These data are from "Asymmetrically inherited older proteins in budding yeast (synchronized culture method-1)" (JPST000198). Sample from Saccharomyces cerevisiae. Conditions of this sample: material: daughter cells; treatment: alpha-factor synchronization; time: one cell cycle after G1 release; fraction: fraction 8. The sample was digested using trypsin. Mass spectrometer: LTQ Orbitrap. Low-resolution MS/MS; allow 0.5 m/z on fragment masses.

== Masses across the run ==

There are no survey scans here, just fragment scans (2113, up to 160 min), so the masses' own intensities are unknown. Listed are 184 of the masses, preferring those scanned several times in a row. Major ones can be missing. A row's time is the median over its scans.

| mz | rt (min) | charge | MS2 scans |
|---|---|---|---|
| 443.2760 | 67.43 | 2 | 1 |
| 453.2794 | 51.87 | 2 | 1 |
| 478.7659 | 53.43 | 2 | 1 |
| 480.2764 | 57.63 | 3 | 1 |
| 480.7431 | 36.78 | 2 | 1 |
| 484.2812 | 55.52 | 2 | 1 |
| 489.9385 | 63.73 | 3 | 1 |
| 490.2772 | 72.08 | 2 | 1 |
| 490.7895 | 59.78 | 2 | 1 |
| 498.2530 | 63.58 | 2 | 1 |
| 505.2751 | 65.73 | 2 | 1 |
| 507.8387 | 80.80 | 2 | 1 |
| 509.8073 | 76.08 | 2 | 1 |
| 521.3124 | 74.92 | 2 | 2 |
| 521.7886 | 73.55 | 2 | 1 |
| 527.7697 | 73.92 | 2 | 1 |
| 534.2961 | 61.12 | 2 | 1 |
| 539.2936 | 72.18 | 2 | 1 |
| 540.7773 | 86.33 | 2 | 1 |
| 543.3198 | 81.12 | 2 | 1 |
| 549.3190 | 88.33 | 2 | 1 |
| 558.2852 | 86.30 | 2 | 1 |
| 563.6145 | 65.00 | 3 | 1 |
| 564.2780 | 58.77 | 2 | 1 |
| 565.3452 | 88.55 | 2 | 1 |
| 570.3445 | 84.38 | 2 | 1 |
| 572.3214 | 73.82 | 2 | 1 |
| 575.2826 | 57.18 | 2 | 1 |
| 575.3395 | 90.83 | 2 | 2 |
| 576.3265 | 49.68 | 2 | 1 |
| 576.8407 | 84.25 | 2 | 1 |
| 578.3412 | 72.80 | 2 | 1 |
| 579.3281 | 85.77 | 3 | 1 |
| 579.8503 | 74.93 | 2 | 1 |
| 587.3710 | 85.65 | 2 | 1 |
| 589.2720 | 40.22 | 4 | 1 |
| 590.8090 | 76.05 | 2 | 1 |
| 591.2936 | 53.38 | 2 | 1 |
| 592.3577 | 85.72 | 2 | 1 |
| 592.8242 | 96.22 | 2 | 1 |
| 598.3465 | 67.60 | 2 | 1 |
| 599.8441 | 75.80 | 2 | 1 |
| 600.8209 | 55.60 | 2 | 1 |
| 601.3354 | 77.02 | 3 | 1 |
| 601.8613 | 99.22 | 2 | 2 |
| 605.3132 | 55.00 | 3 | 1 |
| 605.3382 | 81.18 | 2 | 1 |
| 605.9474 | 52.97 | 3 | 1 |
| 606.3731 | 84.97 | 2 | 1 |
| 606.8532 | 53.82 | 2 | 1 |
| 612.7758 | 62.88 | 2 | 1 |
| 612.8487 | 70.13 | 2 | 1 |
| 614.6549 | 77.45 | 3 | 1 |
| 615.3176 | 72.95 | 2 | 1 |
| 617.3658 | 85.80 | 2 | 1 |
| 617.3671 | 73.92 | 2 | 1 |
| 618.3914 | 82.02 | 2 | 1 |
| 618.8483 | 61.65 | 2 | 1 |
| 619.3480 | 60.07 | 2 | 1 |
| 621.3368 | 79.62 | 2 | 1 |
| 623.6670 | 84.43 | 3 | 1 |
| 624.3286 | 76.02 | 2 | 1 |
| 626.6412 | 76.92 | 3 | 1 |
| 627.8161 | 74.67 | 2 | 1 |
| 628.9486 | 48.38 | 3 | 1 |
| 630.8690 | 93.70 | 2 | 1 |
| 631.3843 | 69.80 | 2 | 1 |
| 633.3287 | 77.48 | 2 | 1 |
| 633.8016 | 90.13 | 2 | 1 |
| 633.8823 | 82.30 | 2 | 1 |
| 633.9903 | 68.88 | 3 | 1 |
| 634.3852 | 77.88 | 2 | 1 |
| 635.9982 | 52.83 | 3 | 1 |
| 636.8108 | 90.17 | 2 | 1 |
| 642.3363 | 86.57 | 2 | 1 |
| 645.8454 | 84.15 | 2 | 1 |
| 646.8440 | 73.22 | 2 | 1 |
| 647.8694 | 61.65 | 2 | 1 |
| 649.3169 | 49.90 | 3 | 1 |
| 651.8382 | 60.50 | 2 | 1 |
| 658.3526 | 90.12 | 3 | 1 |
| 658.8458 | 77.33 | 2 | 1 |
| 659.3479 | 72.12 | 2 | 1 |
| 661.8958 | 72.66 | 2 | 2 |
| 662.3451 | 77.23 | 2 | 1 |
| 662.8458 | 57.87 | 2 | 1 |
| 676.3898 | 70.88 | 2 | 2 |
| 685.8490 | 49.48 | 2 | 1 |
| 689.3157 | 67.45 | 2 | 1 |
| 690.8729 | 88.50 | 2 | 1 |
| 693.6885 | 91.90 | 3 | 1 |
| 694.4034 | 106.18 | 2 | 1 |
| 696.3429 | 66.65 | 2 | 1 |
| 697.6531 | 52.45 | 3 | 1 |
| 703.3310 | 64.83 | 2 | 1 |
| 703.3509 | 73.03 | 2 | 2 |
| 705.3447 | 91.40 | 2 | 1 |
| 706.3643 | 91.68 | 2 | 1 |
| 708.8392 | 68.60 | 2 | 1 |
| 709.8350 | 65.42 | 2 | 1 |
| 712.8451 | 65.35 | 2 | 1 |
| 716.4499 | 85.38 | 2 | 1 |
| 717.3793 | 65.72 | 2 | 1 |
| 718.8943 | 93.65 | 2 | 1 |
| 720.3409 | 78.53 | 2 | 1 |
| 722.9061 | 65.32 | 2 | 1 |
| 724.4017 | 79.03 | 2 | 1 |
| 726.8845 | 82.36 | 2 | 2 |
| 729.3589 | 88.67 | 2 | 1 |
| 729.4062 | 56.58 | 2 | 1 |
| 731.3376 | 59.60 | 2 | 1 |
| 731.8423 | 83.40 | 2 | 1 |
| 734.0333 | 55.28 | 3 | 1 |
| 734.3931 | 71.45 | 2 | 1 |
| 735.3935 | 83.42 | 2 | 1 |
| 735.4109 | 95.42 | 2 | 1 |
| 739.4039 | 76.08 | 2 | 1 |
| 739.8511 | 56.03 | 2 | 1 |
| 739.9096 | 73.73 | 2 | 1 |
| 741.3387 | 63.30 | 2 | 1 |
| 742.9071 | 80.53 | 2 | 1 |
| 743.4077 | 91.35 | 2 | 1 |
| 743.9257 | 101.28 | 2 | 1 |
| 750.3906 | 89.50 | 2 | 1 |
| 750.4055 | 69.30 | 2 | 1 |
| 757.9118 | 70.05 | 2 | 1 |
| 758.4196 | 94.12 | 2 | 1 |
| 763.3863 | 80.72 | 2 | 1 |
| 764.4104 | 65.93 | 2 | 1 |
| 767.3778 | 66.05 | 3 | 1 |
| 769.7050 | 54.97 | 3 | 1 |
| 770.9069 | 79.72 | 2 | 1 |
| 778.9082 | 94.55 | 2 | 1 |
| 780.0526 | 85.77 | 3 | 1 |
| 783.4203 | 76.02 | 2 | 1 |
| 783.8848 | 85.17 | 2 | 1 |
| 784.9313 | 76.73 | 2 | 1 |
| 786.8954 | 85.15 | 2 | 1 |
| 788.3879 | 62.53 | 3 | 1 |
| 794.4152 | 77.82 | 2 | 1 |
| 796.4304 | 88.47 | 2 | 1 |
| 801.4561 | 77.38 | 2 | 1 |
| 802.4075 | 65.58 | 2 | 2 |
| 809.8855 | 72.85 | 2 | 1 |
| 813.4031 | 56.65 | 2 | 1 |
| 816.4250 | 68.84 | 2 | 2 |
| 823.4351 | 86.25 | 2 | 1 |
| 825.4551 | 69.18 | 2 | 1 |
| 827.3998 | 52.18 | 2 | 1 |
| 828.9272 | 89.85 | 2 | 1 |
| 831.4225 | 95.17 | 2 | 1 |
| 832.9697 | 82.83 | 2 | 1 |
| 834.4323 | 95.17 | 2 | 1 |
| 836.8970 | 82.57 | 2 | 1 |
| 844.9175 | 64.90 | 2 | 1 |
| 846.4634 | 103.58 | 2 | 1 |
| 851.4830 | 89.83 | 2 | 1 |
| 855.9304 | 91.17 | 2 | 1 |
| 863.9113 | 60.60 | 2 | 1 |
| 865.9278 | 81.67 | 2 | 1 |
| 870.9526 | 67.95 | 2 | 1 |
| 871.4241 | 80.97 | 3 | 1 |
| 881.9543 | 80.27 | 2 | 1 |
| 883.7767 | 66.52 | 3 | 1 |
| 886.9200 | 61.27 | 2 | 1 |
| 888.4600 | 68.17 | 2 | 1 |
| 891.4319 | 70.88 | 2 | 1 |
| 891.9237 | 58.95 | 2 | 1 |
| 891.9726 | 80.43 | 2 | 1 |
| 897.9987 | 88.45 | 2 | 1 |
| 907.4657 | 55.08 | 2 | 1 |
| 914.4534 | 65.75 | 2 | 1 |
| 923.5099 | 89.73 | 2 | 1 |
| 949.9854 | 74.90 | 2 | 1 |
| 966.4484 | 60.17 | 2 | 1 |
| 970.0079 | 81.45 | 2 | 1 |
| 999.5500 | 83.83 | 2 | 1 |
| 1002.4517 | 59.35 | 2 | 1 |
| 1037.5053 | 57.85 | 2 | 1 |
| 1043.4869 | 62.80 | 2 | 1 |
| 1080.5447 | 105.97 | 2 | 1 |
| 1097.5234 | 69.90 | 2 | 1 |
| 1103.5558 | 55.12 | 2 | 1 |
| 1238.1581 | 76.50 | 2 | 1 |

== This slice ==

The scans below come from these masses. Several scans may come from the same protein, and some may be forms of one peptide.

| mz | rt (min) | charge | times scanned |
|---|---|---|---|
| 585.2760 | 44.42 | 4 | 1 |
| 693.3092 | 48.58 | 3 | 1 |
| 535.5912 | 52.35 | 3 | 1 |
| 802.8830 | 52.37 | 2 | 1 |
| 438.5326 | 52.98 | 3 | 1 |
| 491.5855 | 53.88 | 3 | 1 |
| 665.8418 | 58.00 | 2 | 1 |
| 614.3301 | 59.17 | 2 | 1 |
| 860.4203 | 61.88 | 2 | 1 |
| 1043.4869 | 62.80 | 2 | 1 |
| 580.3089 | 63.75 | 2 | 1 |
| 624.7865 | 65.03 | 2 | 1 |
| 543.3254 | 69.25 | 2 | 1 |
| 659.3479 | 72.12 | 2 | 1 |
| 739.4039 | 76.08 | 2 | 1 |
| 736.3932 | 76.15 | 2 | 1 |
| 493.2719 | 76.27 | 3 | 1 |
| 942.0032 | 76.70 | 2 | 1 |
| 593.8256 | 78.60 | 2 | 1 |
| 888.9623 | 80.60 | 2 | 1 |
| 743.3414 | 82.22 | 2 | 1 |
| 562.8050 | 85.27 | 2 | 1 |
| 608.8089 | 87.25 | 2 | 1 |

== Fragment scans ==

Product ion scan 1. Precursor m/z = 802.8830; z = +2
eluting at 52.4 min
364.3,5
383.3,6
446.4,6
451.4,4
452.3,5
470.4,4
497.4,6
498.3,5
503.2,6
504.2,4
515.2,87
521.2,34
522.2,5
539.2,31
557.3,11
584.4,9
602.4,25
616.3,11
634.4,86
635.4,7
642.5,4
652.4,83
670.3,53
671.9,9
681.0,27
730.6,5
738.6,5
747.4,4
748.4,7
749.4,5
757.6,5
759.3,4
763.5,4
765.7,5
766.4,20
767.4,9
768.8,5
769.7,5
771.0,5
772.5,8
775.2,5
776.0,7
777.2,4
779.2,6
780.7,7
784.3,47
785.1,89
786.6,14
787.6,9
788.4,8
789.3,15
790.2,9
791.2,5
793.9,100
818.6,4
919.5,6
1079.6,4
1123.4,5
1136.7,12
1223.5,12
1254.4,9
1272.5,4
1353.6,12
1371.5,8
Shortlist:
- EDHSGC[Carbamidomethyl]TATSILVSK	high
Fragment annotation:
parent-18^2	793.9
y(13)^2	681.0
y(12)	1223.5
y(11)	1136.7
b(13)-18	1353.6
y(13)-18^2	671.9
b(12)-18	1254.4
b(13)	1371.5
y(4)	446.4
y(9)	919.5
y(14)^2	738.6
b(3)-18	364.3
b(12)	1272.5
a(7)	759.3
y(10)	1079.6
y(8)	818.6
y(7)	747.4

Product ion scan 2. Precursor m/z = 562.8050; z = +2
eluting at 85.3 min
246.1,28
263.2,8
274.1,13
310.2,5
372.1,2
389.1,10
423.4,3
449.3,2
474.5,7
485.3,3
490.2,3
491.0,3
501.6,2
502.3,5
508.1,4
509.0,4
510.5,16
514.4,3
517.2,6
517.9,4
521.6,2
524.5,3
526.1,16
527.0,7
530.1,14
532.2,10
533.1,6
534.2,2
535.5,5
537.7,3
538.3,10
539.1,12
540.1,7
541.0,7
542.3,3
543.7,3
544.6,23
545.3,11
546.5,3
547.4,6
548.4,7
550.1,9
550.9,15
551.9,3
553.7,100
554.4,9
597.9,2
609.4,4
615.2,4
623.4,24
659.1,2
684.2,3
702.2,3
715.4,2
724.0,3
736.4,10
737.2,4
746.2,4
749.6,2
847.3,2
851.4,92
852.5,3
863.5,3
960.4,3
Shortlist:
- C[Carbamidomethyl]IDILSIYK	high
Fragment annotation:
parent-18^2	553.7
y(7)	851.4
a(2)	246.1
y(5)	623.4
b(2)	274.1
y(6)	736.4
b(3)	389.1
b(4)	502.3
y(2)	310.2
b(5)	615.2
y(7) 13C	852.5
b(6)-18	684.2
b(6)	702.2
y(3)	423.4
b(8)-18	960.4

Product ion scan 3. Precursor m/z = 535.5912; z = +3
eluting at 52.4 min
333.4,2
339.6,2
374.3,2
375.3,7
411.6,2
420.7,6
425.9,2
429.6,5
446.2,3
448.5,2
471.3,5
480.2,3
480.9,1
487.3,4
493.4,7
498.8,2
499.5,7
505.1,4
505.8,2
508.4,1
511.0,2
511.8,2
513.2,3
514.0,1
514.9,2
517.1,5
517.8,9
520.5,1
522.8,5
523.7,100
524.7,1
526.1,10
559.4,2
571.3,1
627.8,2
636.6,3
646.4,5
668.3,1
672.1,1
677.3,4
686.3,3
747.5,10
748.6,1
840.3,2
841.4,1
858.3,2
Shortlist:
- EDHSGC[Carbamidomethyl]TATSILVSK	high
Fragment annotation:
b(10)^2	523.7
b(5)	526.1
y(7)	747.5
b(8)^2	429.6
y(6)	646.4
b(9)^2	480.2
y(4)	446.2
b(8)	858.3
y(7)^2	374.3
y(7) 13C	748.6

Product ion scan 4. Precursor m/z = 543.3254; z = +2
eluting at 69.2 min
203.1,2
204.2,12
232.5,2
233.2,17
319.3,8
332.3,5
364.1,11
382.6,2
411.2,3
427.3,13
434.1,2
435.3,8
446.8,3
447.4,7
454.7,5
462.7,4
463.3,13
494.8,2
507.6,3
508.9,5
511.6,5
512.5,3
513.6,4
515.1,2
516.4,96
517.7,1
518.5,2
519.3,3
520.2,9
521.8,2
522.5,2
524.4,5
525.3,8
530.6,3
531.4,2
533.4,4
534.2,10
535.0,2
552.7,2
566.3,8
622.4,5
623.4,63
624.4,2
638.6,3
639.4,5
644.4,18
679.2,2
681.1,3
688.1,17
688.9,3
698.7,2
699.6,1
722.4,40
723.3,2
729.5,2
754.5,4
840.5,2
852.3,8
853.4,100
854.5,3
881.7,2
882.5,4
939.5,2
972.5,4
Shortlist:
- AIGRIAGKDGK	fairly high
Fragment annotation:
y(2)	204.2
parent-18^2	534.2
y(3)	319.3
y(4)	447.4
b(7)-17	622.4
b(7)	639.4
b(9)	882.5

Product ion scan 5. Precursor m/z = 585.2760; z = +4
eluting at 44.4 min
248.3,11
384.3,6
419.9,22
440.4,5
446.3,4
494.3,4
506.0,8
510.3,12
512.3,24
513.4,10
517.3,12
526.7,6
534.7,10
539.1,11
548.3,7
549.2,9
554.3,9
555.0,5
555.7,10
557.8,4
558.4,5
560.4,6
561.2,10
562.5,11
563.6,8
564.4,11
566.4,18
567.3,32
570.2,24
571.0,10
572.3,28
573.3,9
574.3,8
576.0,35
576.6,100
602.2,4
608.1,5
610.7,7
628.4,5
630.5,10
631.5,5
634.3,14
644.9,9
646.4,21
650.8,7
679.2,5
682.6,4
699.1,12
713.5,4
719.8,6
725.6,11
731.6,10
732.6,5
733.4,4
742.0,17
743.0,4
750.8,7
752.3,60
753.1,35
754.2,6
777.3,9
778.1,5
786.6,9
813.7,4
Shortlist:
- GEDHHHTQVDQSEAHIAGLEK	high
Fragment annotation:
b(5)	576.0
y(8)^2	419.9
b(13)-18^2	742.0
y(13)^2	699.1
y(5)	517.3
b(20)^3	731.6
y(6)	630.5
b(14)^2	786.6
b(6)	713.5
y(4)	446.3

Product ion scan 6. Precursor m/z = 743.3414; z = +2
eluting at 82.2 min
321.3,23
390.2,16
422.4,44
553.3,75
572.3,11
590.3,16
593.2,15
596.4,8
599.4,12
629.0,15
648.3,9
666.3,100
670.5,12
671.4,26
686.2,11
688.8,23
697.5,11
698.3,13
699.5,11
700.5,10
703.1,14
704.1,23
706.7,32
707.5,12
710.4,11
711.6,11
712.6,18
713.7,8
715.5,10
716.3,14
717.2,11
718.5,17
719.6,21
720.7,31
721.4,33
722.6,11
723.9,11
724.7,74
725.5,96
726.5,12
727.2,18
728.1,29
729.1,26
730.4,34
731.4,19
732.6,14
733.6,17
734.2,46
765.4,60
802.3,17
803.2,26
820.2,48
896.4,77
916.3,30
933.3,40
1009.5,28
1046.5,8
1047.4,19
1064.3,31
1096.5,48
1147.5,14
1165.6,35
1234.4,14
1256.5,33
Shortlist:
- NDC[Carbamidomethyl]SLMVLMTSSK	high
Fragment annotation:
y(6)	666.3
y(8)	896.4
y(5)	553.3
y(7)	765.4
y(10)	1096.5
b(7)	820.2
parent-18^2	734.2
y(4)	422.4
b(8)	933.3
b(10)	1165.6
b(6)	721.4
y(11)	1256.5
b(9)	1064.3
b(8)-17	916.3
y(9)	1009.5
b(7)-17	803.2
y(3)	321.3
b(6)-17	704.1
b(9)-17	1047.4
b(7)-18	802.3
b(5)	590.3
b(3)	390.2
y(11)^2	629.0
b(10)-18	1147.5
b(6)-18	703.1
b(11)-18	1234.4
b(6) 13C	722.6
y(12)^2	686.2
y(6)-18	648.3
b(9)-18	1046.5

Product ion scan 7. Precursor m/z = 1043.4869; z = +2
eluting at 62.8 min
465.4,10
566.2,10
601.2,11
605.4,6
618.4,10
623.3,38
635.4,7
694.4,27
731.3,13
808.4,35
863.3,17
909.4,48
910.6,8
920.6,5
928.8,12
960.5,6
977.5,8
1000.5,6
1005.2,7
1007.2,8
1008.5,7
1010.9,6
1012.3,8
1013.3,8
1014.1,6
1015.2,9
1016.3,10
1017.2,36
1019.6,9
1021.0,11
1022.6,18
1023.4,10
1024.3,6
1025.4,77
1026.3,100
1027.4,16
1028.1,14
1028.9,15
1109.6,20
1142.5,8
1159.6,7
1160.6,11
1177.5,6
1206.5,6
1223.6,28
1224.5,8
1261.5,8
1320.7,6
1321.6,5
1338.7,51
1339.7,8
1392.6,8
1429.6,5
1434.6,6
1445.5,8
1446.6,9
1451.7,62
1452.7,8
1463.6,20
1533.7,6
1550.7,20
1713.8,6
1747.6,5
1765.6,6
Shortlist:
- NNGSYVLDNSLTNAGTGSSSK	high
Fragment annotation:
y(15)	1451.7
y(14)	1338.7
y(10)	909.4
y(7)	623.3
y(9)	808.4
y(13)	1223.6
y(8)	694.4
y(16)	1550.7
y(12)	1109.6
b(14)	1463.6
y(11)	1022.6
b(8)	863.3
b(7)-17	731.3
b(11)-17	1160.6
y(6)	566.2
y(5)	465.4
y(11) 13C	1023.4
b(6)-17	618.4
b(14)-17	1446.6
b(14)-18	1445.5
y(13) 13C	1224.5
b(13)	1392.6
y(15) 13C	1452.7
b(9)	977.5
y(14) 13C	1339.7
b(12)-17	1261.5
b(11)-18	1159.6
b(6)	635.4
y(7)-18	605.4
y(15)-17	1434.6
b(9)-17	960.5
y(14)-18	1320.7
y(13)-17	1206.5
b(18)	1765.6
b(11)	1177.5
y(16)-17	1533.7
y(17)	1713.8
y(19)-18^2	920.6
b(18)-18	1747.6

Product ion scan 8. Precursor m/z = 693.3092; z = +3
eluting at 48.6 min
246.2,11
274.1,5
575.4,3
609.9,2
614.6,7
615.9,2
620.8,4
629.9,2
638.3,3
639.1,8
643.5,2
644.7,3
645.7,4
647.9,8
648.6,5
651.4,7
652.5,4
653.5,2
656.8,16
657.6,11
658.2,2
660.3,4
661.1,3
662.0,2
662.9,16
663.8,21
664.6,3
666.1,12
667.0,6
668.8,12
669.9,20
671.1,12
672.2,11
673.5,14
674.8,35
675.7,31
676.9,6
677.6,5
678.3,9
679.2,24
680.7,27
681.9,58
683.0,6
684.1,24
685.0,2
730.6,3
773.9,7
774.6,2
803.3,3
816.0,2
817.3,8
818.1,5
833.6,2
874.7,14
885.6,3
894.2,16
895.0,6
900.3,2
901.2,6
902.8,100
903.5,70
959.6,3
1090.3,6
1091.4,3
Shortlist:
- C[Carbamidomethyl]IGNSSILHGDDNNGC[Carbamidomethyl]NPK[Label:13C(6)]	medium
Fragment annotation:
y(17)^2	902.8
y(17)-18^2 or y(17)-17^2	894.2
y(16)^2	874.7
a(2)	246.2
y(6)-17	678.3
y(14)^2	773.9
b(2)	274.1
y(13)^2	730.6
y(18)^2	959.6

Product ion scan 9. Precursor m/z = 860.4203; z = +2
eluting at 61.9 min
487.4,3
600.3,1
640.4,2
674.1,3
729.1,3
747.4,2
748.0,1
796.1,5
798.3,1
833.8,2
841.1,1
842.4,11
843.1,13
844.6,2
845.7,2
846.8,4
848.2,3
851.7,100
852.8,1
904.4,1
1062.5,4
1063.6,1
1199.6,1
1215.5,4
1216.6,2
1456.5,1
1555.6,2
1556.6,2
Shortlist:
- EPFFHGTSNTDQLVK	high
Fragment annotation:
parent-18^2	851.7
y(14)^2	796.1
y(10)	1062.5
b(11)-18	1215.5
y(4)	487.4
y(12)^2	674.1
y(13)^2	747.4
b(5)-18	640.4
b(14)-18	1555.6
y(10) 13C	1063.6
b(7)-18	798.3
b(13)-18	1456.5

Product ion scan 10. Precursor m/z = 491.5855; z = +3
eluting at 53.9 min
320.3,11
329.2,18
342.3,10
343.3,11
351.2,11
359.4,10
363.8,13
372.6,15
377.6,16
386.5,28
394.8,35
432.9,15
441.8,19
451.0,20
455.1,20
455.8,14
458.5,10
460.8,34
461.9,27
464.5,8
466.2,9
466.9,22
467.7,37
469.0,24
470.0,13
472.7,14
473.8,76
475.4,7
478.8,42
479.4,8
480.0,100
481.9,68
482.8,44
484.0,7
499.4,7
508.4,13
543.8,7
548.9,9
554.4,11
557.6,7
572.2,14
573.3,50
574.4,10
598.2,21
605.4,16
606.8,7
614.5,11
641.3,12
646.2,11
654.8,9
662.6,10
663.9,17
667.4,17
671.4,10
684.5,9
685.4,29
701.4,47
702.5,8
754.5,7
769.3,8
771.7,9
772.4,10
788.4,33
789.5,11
Shortlist:
- MEHSSLSQDVLVK	high
Fragment annotation:
y(5)	573.3
y(6)	701.4
y(7)^2	394.8
y(7)	788.4
b(6)	685.4
b(12)^2	663.9
b(5)	572.2
b(9)^2	508.4
b(6)^2	343.3
b(11)^2	614.5
y(6)^2	351.2
y(7) 13C	789.5
y(4)	458.5
y(12)^2	671.4
y(3)	359.4
y(5) 13C	574.4
b(7)	772.4
y(6) 13C	702.5
y(11)^2	606.8
b(10)^2	557.6
b(9)-18^2	499.4

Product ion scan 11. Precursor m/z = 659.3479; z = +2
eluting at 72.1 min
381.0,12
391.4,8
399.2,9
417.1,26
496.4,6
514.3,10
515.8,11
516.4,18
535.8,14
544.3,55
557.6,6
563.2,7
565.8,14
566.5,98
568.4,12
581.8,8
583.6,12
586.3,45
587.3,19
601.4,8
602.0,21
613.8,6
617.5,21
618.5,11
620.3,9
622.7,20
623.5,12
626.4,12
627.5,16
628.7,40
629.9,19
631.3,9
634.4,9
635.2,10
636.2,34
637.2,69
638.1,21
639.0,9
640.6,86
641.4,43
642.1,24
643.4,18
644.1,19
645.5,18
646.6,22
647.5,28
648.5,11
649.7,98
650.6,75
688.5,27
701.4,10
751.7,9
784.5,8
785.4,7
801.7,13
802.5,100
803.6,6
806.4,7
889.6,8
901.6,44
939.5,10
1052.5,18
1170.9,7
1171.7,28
Shortlist:
- DDWVNATHILK[Label:13C(6)]	high
Fragment annotation:
y(7)	802.5
y(9)^2	544.3
y(8)	901.6
y(6)	688.5
b(3)	417.1
y(5)	617.5
y(10)^2	602.0
y(4)	516.4
b(9)	1052.5
y(5) 13C	618.5
b(6)	701.4
b(8)	939.5
b(3)-18	399.2
y(7) 13C	803.6

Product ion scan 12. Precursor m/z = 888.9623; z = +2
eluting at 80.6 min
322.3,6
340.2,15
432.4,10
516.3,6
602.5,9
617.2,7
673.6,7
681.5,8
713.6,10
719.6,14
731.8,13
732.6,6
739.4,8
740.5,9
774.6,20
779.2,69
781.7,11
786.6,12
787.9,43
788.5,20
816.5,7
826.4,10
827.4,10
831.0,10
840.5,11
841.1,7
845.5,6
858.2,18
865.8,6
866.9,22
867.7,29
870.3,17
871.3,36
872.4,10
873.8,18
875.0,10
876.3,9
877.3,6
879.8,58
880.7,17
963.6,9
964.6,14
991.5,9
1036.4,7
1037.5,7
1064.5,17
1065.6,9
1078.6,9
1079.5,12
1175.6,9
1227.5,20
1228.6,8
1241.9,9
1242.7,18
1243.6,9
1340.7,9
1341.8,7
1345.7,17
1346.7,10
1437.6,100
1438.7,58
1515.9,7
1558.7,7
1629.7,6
Shortlist:
- TTHPLYYDIAGIAVDK	high
Fragment annotation:
y(13)	1437.6
y(14)-18^2	779.2
y(13) 13C	1438.7
parent-18^2	879.8
y(14)^2	787.9
y(11)	1227.5
b(7)-18	858.2
b(12)	1345.7
y(10)	1064.5
b(3)	340.2
y(13)^2	719.6
y(8)	786.6
b(12) 13C	1346.7
y(4)	432.4
b(8)	991.5
y(12)	1340.7
y(6)	602.5
y(10) 13C	1065.6
b(7)	876.3
b(10)	1175.6
y(11) 13C	1228.6
b(14)	1515.9
y(12) 13C	1341.8
b(3)-18	322.3
b(7) 13C	877.3

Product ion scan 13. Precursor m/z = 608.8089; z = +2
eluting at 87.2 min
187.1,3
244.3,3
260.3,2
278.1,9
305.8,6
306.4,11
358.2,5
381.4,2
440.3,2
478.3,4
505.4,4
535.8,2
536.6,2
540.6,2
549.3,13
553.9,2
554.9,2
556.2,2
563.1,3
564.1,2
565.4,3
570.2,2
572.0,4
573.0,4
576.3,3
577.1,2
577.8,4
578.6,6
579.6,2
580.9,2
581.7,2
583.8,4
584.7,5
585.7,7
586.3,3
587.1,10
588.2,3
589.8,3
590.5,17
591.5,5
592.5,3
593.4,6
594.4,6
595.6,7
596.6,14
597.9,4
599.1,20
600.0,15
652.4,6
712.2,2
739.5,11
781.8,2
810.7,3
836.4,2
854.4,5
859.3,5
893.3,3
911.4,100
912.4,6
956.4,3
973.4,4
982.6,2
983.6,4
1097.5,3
Shortlist: not identified

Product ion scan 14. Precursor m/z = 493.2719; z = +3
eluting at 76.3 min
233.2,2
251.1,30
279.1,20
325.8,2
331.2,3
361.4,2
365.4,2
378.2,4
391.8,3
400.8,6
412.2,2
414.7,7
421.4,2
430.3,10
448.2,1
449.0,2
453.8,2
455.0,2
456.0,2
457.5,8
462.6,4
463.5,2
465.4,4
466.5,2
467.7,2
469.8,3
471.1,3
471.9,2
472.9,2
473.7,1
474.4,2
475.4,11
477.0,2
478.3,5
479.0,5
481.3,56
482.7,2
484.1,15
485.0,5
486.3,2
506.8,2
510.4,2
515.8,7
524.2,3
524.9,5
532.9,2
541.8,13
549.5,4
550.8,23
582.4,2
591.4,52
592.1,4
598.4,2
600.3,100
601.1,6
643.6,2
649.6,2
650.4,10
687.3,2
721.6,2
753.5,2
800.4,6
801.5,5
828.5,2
Shortlist:
- DYVEHIATLVSPK[Label:13C(6)]	fairly high
Fragment annotation:
y(11)^2	600.3
y(11)-18^2	591.4
a(2)	251.1
y(10)^2	550.8
b(2)	279.1
y(10)-18^2	541.8
y(6)	650.4
b(7)^2	414.7
b(3)	378.2
b(8)^2	465.4
y(5)	549.5
b(7)	828.5
y(7)	721.6
y(6)^2	325.8
y(9)^2	486.3

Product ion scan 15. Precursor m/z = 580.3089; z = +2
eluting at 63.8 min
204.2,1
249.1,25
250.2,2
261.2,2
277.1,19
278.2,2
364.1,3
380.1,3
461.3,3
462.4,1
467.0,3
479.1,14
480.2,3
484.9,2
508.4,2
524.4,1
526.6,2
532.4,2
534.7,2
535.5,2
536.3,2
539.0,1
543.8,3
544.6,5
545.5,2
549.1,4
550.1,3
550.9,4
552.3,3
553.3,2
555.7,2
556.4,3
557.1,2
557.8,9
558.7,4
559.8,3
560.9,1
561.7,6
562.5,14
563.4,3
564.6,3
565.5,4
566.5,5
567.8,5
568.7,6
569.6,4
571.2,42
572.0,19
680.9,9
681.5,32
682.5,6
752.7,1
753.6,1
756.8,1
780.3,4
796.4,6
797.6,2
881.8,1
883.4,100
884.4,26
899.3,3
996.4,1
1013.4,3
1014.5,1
Shortlist:
- YISDPGFLNK[Label:13C(6)]	high
Fragment annotation:
y(8)	883.4
parent-18^2	571.2
y(6)	681.5
y(8) 13C	884.4
a(2) or y(2)-18	249.1
b(2)	277.1
b(4)	479.1
y(6) 13C	682.5
y(7)	796.4
b(7)	780.3
b(4)-18	461.3
b(4) 13C	480.2
b(3)	364.1
y(3)	380.1
y(7) 13C	797.6

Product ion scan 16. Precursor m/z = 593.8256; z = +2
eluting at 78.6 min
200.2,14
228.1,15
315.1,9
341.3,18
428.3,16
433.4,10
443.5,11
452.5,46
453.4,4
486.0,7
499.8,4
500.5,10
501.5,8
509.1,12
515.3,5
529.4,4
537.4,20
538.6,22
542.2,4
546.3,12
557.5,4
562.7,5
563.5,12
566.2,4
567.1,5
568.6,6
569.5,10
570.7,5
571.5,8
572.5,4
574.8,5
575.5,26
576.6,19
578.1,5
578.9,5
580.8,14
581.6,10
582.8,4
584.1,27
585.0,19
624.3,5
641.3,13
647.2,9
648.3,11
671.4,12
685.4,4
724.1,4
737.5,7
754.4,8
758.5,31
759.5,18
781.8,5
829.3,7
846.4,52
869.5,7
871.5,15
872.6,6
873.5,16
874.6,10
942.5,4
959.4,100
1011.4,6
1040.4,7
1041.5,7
Shortlist:
- NIISNVLDGNK	high
Fragment annotation:
y(9)	959.4
y(8)	846.4
b(3)	341.3
b(4)	428.3
b(2)	228.1
a(2)	200.2
b(6)	641.3
y(5)	546.3
b(7)	754.4
b(7)-17	737.5
b(8)	869.5
y(8)-17	829.3
b(6)-17	624.3
b(5)	542.2
y(9)-17	942.5

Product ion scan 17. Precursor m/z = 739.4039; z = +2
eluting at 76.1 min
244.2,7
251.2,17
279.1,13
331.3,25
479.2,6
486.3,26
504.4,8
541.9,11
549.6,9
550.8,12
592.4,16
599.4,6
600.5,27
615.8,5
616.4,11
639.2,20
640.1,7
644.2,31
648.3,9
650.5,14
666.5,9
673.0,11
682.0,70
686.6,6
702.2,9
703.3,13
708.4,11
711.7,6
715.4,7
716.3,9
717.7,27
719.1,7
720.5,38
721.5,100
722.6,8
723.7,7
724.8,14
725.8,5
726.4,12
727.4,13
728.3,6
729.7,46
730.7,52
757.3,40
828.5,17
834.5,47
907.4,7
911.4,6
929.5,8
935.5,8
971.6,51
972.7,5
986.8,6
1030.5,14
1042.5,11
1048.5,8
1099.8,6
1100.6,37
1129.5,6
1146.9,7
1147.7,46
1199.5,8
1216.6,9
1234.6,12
The same neutral mass as scan 14, at another charge and at about the same time. The peaks in common include that scan's b(2), b(7), y(5), y(6), y(7), y(9)^2, y(10)^2 and y(11)^2.
Shortlist:
- DYVEHIATLVSPK[Label:13C(6)]	high
Fragment annotation:
y(7)	721.5
y(12)^2	682.0
parent-18^2	730.7
y(9)	971.6
y(8)	834.5
b(6)	757.3
y(10)	1100.6
b(5)	644.2
y(11)^2	600.5
y(9)^2	486.3
a(2)	251.2
b(7)	828.5
y(6)	650.5
b(2)	279.1
y(10)^2	550.8
b(9)	1042.5
y(10)-18^2	541.9
y(12)-18^2	673.0
y(5)	549.6
y(7) 13C	722.6
b(8)	929.5
b(8)-18	911.4
a(4)	479.2
y(9) 13C	972.7

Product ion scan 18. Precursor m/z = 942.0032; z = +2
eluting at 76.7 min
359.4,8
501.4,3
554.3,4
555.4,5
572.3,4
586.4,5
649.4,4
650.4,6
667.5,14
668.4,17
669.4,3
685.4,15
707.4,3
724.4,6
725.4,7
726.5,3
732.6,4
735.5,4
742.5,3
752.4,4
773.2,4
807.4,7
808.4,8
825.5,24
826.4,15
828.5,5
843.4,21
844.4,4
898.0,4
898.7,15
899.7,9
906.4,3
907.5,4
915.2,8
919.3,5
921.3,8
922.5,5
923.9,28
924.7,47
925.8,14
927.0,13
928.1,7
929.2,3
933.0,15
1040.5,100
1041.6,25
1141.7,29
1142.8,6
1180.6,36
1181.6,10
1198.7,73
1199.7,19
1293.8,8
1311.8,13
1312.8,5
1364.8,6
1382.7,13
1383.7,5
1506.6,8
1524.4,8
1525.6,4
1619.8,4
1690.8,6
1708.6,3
Shortlist:
- NSSIVALGTPDNQNILAR	high
Fragment annotation:
y(9)	1040.5
y(11)	1198.7
y(11)-18	1180.6
y(10)	1141.7
y(9) 13C	1041.6
b(9)-18	825.5
b(9)	843.4
y(11) 13C	1199.7
b(7)-17	668.4
parent-18^2	933.0
b(7)	685.4
b(7)-18	667.5
y(13)	1382.7
y(12)	1311.8
y(3)	359.4
b(8)-17	725.4
y(10) 13C	1142.8
y(13)-18	1364.8
b(8)-18	724.4
y(12) 13C	1312.8
y(5)	586.4
y(7)	828.5
b(6)-17	555.4
b(6)	572.3
b(16)-18	1619.8
b(6)-18	554.3
b(9) 13C	844.4
b(5)	501.4
b(8)-17 13C	726.5
b(7)-17 13C	669.4
b(8)	742.5

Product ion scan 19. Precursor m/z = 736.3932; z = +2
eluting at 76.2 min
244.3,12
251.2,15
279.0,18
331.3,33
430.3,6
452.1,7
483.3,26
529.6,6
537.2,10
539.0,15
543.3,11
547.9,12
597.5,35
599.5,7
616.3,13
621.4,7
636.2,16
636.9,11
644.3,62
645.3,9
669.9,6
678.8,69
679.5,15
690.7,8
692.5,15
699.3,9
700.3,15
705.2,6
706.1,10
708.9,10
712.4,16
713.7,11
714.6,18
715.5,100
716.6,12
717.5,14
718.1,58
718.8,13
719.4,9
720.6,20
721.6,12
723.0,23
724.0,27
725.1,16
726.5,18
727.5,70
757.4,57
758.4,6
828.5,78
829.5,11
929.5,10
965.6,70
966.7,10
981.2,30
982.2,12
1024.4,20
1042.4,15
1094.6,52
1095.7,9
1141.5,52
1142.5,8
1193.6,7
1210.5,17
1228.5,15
Compared with scan 17, the neutral mass is about 6.02 Da lighter. Shared peaks include that scan's b(2), b(6), b(8) and b(9). Shifted by that mass, divided by the ion's charge: scan 17's y(5) to 543.3, y(7) to 715.5, y(8) to 828.5, y(9) to 965.6, y(9)^2 to 483.3.
Shortlist:
- DYVEHIATLVSPK	high
Fragment annotation:
y(7)	715.5
y(8)	828.5
y(9)	965.6
parent-18^2	727.5
y(12)^2	678.8
b(5) or y(6)	644.3
b(6)	757.4
b(10)	1141.5
y(10)	1094.6
y(11)^2	597.5
y(3)	331.3
y(9)^2	483.3
b(9)-18	1024.4
b(2)	279.0
b(11)-18	1210.5
b(11)	1228.5
a(2)	251.2
b(9)	1042.4
a(5)	616.3
y(10)^2	547.9
y(7) 13C	716.6
y(2)	244.3
y(5)	543.3
y(8) 13C	829.5
y(9) 13C	966.7
b(8)	929.5
y(10) 13C	1095.7
b(10) 13C	1142.5
y(11)	1193.6
y(12)-18^2	669.9
b(6) 13C	758.4
y(4)	430.3

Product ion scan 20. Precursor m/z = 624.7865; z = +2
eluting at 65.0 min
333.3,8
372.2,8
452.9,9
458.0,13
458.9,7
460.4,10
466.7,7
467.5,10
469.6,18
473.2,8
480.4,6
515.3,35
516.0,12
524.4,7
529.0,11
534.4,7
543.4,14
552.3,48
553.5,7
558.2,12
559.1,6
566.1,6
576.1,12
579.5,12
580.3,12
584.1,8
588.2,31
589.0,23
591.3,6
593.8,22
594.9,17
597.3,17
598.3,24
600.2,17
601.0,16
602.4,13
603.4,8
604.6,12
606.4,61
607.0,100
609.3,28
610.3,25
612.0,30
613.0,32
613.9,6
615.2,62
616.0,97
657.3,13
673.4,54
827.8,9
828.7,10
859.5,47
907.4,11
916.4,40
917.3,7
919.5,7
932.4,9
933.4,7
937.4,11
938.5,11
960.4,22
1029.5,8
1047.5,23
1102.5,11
Shortlist:
- NSSTWGPDAWK	high
Fragment annotation:
parent-18^2	616.0
y(6)	673.4
y(7)	859.5
b(9)	916.4
y(5)-18	598.3
y(9)	1047.5
y(8)	960.4
b(5)-18	558.2
b(10)	1102.5
b(4)-18	372.2
y(2)	333.3
y(9)-18	1029.5
b(9) 13C	917.3
y(9)^2	524.4
b(5)-18 13C	559.1

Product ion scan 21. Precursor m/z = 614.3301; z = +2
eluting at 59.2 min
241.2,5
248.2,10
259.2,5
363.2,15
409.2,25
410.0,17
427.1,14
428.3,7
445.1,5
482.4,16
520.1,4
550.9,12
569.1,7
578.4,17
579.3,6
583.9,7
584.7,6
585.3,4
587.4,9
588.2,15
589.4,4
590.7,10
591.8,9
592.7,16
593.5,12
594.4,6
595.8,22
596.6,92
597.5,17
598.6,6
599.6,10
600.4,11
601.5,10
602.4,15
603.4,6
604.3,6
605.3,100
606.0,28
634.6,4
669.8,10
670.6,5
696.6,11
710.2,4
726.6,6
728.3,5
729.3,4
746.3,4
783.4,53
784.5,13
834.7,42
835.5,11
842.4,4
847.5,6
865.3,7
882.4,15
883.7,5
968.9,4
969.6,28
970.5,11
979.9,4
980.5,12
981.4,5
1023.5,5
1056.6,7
Shortlist:
- NGSSVSTILDTK[Label:13C(6)]	high
Fragment annotation:
parent-18^2	605.3
y(7)	783.4
y(9)	969.6
y(5)-17	578.4
y(4)	482.4
y(8)	882.4
b(5)-18	427.1
y(7) 13C	784.5
y(9) 13C	970.5
y(6)	696.6
y(10)	1056.6
y(5)-17 13C	579.3
b(8)-18	728.3
b(3)	259.2
b(5)	445.1
b(3)-18	241.2
b(8)	746.3
b(9)-17	842.4

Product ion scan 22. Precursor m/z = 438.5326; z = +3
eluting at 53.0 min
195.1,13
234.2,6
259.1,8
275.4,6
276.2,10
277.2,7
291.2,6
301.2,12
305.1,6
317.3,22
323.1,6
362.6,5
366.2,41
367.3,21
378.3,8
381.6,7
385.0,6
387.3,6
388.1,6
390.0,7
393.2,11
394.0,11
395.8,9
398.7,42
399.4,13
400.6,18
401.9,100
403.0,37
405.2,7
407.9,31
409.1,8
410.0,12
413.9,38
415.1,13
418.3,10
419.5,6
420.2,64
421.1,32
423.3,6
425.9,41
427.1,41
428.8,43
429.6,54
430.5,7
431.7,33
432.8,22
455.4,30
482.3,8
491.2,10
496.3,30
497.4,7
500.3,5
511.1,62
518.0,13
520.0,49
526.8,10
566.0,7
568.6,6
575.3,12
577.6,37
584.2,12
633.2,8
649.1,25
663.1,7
Shortlist:
- C[Carbamidomethyl]DELYHYVSK	high
Fragment annotation:
y(8)^2	520.0
y(6)^2	398.7
y(9)^2	577.6
y(7)^2	455.4
y(4)	496.3
y(5)^2	317.3
b(6)^2	410.0
b(9)^2	584.2
b(9)-18^2	575.3
b(2)	276.2
b(7)^2	491.2
y(5)	633.2
b(3)	405.2
y(4) 13C	497.4
y(2)	234.2

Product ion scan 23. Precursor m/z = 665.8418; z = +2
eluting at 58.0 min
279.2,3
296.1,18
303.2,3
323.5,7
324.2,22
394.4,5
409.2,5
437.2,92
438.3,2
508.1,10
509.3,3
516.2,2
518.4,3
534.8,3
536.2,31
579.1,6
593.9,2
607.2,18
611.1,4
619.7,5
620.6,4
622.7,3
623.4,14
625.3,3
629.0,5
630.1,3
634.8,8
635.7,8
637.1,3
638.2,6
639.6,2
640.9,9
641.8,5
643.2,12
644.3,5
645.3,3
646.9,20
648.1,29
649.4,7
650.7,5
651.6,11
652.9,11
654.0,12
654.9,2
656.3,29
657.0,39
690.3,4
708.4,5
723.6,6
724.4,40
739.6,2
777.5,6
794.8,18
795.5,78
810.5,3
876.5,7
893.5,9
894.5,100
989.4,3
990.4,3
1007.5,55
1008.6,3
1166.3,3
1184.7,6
Shortlist:
- C[Carbamidomethyl]YIVATNDAGLK[Label:13C(6)]	high
Fragment annotation:
y(9)	894.5
b(3)	437.2
y(8)	795.5
y(10)	1007.5
y(7)	724.4
parent-18^2	657.0
b(4)	536.2
b(2)	324.2
b(5)	607.2
a(2)	296.1
y(6)	623.4
y(9)-18	876.5
y(8)-18	777.5
b(6)	708.4
y(4)	394.4
a(3)	409.2
b(6)-18	690.3
b(4)-18	518.4
y(5)	509.3
b(3) 13C	438.3

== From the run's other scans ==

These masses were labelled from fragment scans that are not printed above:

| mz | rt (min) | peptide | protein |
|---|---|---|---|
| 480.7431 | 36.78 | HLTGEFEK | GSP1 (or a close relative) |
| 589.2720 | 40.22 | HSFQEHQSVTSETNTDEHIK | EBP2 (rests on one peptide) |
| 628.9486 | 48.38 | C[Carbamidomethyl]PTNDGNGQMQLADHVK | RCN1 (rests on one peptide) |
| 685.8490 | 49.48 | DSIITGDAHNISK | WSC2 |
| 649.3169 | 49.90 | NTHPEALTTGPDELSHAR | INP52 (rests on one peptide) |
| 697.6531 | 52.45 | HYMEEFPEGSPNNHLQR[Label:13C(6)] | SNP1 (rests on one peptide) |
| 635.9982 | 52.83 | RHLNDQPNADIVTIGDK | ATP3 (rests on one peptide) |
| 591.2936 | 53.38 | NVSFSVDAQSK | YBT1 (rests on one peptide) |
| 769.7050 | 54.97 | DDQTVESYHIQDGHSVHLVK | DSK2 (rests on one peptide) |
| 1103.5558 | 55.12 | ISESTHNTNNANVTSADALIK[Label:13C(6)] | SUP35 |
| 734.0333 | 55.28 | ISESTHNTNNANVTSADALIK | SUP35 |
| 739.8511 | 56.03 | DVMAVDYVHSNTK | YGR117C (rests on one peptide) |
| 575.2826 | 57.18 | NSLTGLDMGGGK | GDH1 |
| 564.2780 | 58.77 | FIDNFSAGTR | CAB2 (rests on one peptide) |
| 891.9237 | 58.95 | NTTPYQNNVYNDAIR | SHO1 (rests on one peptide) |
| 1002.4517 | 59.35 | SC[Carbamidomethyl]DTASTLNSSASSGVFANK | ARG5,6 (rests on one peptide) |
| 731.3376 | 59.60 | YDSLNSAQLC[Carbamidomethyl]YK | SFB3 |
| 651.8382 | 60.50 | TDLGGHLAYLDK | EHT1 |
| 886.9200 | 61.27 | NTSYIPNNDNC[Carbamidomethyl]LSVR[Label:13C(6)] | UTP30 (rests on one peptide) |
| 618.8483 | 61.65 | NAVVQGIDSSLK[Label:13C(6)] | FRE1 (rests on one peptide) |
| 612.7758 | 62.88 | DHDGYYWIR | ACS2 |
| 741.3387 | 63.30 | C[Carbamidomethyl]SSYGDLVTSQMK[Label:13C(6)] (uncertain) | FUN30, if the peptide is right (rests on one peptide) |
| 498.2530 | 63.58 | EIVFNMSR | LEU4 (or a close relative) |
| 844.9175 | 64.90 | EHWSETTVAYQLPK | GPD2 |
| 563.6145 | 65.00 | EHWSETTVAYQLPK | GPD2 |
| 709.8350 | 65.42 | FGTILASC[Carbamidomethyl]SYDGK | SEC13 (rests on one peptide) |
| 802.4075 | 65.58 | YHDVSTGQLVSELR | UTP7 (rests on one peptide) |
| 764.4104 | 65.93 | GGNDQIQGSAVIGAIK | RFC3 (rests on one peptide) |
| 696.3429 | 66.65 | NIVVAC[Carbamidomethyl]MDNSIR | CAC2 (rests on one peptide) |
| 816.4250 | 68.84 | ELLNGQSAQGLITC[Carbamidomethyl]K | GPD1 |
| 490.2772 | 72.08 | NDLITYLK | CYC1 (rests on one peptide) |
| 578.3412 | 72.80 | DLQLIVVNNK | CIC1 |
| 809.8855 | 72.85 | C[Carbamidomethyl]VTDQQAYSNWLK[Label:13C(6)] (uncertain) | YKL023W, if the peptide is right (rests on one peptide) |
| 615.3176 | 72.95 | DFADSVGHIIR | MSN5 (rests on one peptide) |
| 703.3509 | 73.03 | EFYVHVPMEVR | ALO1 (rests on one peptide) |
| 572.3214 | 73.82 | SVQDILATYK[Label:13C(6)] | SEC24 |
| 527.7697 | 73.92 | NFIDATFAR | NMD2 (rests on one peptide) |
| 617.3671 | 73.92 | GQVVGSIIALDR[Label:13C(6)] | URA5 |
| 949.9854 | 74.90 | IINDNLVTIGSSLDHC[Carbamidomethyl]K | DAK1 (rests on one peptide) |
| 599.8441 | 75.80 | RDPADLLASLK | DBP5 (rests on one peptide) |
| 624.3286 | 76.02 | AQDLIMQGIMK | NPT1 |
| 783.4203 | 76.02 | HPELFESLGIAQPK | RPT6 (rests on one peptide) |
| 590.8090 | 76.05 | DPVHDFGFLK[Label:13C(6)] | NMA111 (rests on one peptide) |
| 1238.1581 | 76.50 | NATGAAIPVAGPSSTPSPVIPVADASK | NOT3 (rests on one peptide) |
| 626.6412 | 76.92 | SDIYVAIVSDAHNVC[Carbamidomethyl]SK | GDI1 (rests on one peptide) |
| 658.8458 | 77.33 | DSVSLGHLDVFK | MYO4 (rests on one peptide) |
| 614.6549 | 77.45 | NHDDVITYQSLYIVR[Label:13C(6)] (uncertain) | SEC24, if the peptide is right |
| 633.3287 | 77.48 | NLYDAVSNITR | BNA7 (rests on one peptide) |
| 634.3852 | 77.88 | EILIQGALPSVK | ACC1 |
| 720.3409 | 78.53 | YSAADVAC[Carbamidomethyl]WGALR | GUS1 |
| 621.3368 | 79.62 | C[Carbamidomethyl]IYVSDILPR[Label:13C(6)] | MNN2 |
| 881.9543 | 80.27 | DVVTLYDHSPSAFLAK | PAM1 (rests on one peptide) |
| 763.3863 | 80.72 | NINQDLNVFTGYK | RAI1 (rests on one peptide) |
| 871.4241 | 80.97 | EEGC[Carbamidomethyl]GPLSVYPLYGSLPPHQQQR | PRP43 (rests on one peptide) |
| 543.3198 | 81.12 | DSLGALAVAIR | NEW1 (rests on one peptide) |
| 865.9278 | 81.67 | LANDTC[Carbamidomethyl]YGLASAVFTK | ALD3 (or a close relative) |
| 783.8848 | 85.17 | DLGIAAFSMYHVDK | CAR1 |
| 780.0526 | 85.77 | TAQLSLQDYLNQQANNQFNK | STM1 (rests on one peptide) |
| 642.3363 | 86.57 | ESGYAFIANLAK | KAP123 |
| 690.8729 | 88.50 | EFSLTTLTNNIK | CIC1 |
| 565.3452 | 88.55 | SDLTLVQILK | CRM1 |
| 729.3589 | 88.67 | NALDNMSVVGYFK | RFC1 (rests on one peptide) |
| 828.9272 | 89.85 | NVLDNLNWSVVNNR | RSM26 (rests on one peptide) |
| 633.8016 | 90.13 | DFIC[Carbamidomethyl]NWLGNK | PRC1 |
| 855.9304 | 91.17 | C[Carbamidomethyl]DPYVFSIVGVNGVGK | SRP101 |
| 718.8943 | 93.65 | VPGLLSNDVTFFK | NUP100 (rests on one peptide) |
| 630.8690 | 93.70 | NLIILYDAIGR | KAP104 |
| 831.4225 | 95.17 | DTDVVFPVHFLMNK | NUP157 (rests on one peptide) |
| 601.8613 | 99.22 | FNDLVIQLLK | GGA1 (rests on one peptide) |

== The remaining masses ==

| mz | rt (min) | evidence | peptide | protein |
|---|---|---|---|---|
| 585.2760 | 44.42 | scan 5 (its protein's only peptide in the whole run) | GEDHHHTQVDQSEAHIAGLEK | NPR1 (rests on one peptide) |
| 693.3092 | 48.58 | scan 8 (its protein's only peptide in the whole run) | C[Carbamidomethyl]IGNSSILHGDDNNGC[Carbamidomethyl]NPK[Label:13C(6)] (uncertain) | TRM13, if the peptide is right (rests on one peptide) |
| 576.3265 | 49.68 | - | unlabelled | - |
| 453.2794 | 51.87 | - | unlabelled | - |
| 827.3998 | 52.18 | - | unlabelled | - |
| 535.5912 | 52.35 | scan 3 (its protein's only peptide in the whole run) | EDHSGC[Carbamidomethyl]TATSILVSK | PTC2 (rests on one peptide) |
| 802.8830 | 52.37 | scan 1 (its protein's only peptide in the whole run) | EDHSGC[Carbamidomethyl]TATSILVSK | PTC2 (rests on one peptide) |
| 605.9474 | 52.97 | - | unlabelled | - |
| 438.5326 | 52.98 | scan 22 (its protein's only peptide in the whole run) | C[Carbamidomethyl]DELYHYVSK | TDA3 (rests on one peptide) |
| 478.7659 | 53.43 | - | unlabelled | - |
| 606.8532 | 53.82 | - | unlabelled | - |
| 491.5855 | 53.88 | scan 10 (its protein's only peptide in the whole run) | MEHSSLSQDVLVK | KEL1 (rests on one peptide) |
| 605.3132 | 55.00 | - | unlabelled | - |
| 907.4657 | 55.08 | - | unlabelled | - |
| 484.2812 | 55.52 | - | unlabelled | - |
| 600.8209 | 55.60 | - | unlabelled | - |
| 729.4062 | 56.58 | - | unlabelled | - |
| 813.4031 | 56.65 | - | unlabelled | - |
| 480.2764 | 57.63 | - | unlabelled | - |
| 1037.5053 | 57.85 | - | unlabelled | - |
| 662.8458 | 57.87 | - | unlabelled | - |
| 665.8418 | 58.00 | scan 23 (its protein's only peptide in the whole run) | C[Carbamidomethyl]YIVATNDAGLK[Label:13C(6)] | FCF1 (rests on one peptide) |
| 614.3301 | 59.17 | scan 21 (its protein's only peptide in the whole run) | NGSSVSTILDTK[Label:13C(6)] | MIC10 (rests on one peptide) |
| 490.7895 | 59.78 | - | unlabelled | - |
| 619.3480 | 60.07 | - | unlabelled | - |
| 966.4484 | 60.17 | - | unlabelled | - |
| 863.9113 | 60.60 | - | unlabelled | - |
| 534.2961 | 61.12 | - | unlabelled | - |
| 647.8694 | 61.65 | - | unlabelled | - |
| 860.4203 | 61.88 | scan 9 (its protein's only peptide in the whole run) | EPFFHGTSNTDQLVK | CKA1 (rests on one peptide) |
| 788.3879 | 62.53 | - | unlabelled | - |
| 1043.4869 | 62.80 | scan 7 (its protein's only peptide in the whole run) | NNGSYVLDNSLTNAGTGSSSK | RAS1 (rests on one peptide) |
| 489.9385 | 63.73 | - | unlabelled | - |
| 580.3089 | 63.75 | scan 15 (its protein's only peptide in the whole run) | YISDPGFLNK[Label:13C(6)] | UTP8 (rests on one peptide) |
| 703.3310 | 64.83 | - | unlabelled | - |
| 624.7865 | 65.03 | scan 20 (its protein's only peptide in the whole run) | NSSTWGPDAWK | CHS1 (rests on one peptide) |
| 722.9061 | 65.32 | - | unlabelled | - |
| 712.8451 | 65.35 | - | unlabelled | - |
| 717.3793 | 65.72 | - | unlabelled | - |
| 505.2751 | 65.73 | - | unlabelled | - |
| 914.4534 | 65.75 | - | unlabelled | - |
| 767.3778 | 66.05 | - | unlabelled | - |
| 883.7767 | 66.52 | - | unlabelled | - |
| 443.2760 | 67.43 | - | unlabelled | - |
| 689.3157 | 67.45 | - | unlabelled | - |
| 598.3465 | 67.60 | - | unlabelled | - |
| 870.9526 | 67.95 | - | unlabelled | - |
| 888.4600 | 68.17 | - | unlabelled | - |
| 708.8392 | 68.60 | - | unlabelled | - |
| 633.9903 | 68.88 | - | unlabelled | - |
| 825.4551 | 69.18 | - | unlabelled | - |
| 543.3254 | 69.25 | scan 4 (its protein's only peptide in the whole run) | AIGRIAGKDGK | PNO1 (rests on one peptide) |
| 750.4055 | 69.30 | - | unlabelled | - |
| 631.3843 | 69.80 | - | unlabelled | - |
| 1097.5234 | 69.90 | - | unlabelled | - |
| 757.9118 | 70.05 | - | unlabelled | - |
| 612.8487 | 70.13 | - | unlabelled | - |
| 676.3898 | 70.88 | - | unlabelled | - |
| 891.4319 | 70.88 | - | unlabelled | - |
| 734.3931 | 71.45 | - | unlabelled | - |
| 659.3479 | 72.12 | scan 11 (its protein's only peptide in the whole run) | DDWVNATHILK[Label:13C(6)] | MBP1 (rests on one peptide) |
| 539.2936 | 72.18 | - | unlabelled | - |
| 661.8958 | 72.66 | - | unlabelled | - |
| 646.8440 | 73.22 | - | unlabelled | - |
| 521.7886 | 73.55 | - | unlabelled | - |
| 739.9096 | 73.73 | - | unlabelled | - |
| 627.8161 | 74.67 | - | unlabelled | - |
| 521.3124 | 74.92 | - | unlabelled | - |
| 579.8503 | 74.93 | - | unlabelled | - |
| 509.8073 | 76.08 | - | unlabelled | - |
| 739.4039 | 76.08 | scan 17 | DYVEHIATLVSPK[Label:13C(6)] | MNN2 |
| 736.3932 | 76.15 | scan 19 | DYVEHIATLVSPK | MNN2 |
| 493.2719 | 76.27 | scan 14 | DYVEHIATLVSPK[Label:13C(6)] | MNN2 |
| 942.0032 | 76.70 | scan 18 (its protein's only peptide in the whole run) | NSSIVALGTPDNQNILAR | LDB17 (rests on one peptide) |
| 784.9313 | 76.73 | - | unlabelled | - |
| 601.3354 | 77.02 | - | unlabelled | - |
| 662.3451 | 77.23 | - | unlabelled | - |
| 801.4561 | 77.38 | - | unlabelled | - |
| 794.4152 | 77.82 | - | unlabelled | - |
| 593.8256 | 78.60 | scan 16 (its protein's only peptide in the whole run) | NIISNVLDGNK | LRP1 (rests on one peptide) |
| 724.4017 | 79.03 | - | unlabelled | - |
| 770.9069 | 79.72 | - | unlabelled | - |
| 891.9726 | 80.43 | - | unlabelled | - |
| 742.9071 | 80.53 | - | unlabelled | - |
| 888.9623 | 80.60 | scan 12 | TTHPLYYDIAGIAVDK | MNN2 |
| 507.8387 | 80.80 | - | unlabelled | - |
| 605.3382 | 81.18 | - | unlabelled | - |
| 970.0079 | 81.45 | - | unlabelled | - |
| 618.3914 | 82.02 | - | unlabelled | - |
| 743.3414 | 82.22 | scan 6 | NDC[Carbamidomethyl]SLMVLMTSSK | RPF2 |
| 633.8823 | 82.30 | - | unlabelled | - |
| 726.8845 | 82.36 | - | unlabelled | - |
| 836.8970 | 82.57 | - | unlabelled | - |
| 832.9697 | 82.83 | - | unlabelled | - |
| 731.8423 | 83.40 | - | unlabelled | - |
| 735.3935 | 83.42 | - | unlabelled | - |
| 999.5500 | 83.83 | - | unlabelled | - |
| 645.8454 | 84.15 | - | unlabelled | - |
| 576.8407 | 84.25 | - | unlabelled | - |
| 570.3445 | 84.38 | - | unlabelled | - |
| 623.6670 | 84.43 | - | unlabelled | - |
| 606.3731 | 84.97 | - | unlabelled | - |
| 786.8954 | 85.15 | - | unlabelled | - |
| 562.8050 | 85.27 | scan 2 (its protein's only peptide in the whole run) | C[Carbamidomethyl]IDILSIYK | DOA4 (rests on one peptide) |
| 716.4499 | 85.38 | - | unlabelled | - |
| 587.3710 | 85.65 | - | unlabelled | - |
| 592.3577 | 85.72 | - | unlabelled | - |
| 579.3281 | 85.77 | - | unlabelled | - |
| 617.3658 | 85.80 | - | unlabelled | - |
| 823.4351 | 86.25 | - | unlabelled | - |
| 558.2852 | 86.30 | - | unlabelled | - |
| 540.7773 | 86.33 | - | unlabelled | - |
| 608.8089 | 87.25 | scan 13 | unlabelled | - |
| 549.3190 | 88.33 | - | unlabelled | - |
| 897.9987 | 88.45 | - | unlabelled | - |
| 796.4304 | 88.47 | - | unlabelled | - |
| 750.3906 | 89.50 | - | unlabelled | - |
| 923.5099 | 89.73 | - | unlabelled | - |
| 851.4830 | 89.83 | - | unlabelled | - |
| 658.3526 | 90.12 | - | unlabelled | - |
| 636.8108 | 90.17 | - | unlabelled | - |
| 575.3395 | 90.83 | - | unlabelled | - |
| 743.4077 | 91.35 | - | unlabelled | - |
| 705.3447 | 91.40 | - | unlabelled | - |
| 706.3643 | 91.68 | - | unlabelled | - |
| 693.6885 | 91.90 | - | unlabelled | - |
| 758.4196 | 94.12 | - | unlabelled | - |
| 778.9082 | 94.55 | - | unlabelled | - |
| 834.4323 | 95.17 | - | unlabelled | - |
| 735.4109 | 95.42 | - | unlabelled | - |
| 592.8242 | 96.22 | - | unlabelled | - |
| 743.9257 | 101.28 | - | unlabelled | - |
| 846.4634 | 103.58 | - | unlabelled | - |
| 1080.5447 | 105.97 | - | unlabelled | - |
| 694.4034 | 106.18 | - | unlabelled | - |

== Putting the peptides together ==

- Scans 12, 14, 17 and 19: 2 peptides of Alpha-1,2-mannosyltransferase MNN2 (MNN2, P38069). These scans cover residues 153-165 and 299-314 of its 597 residues.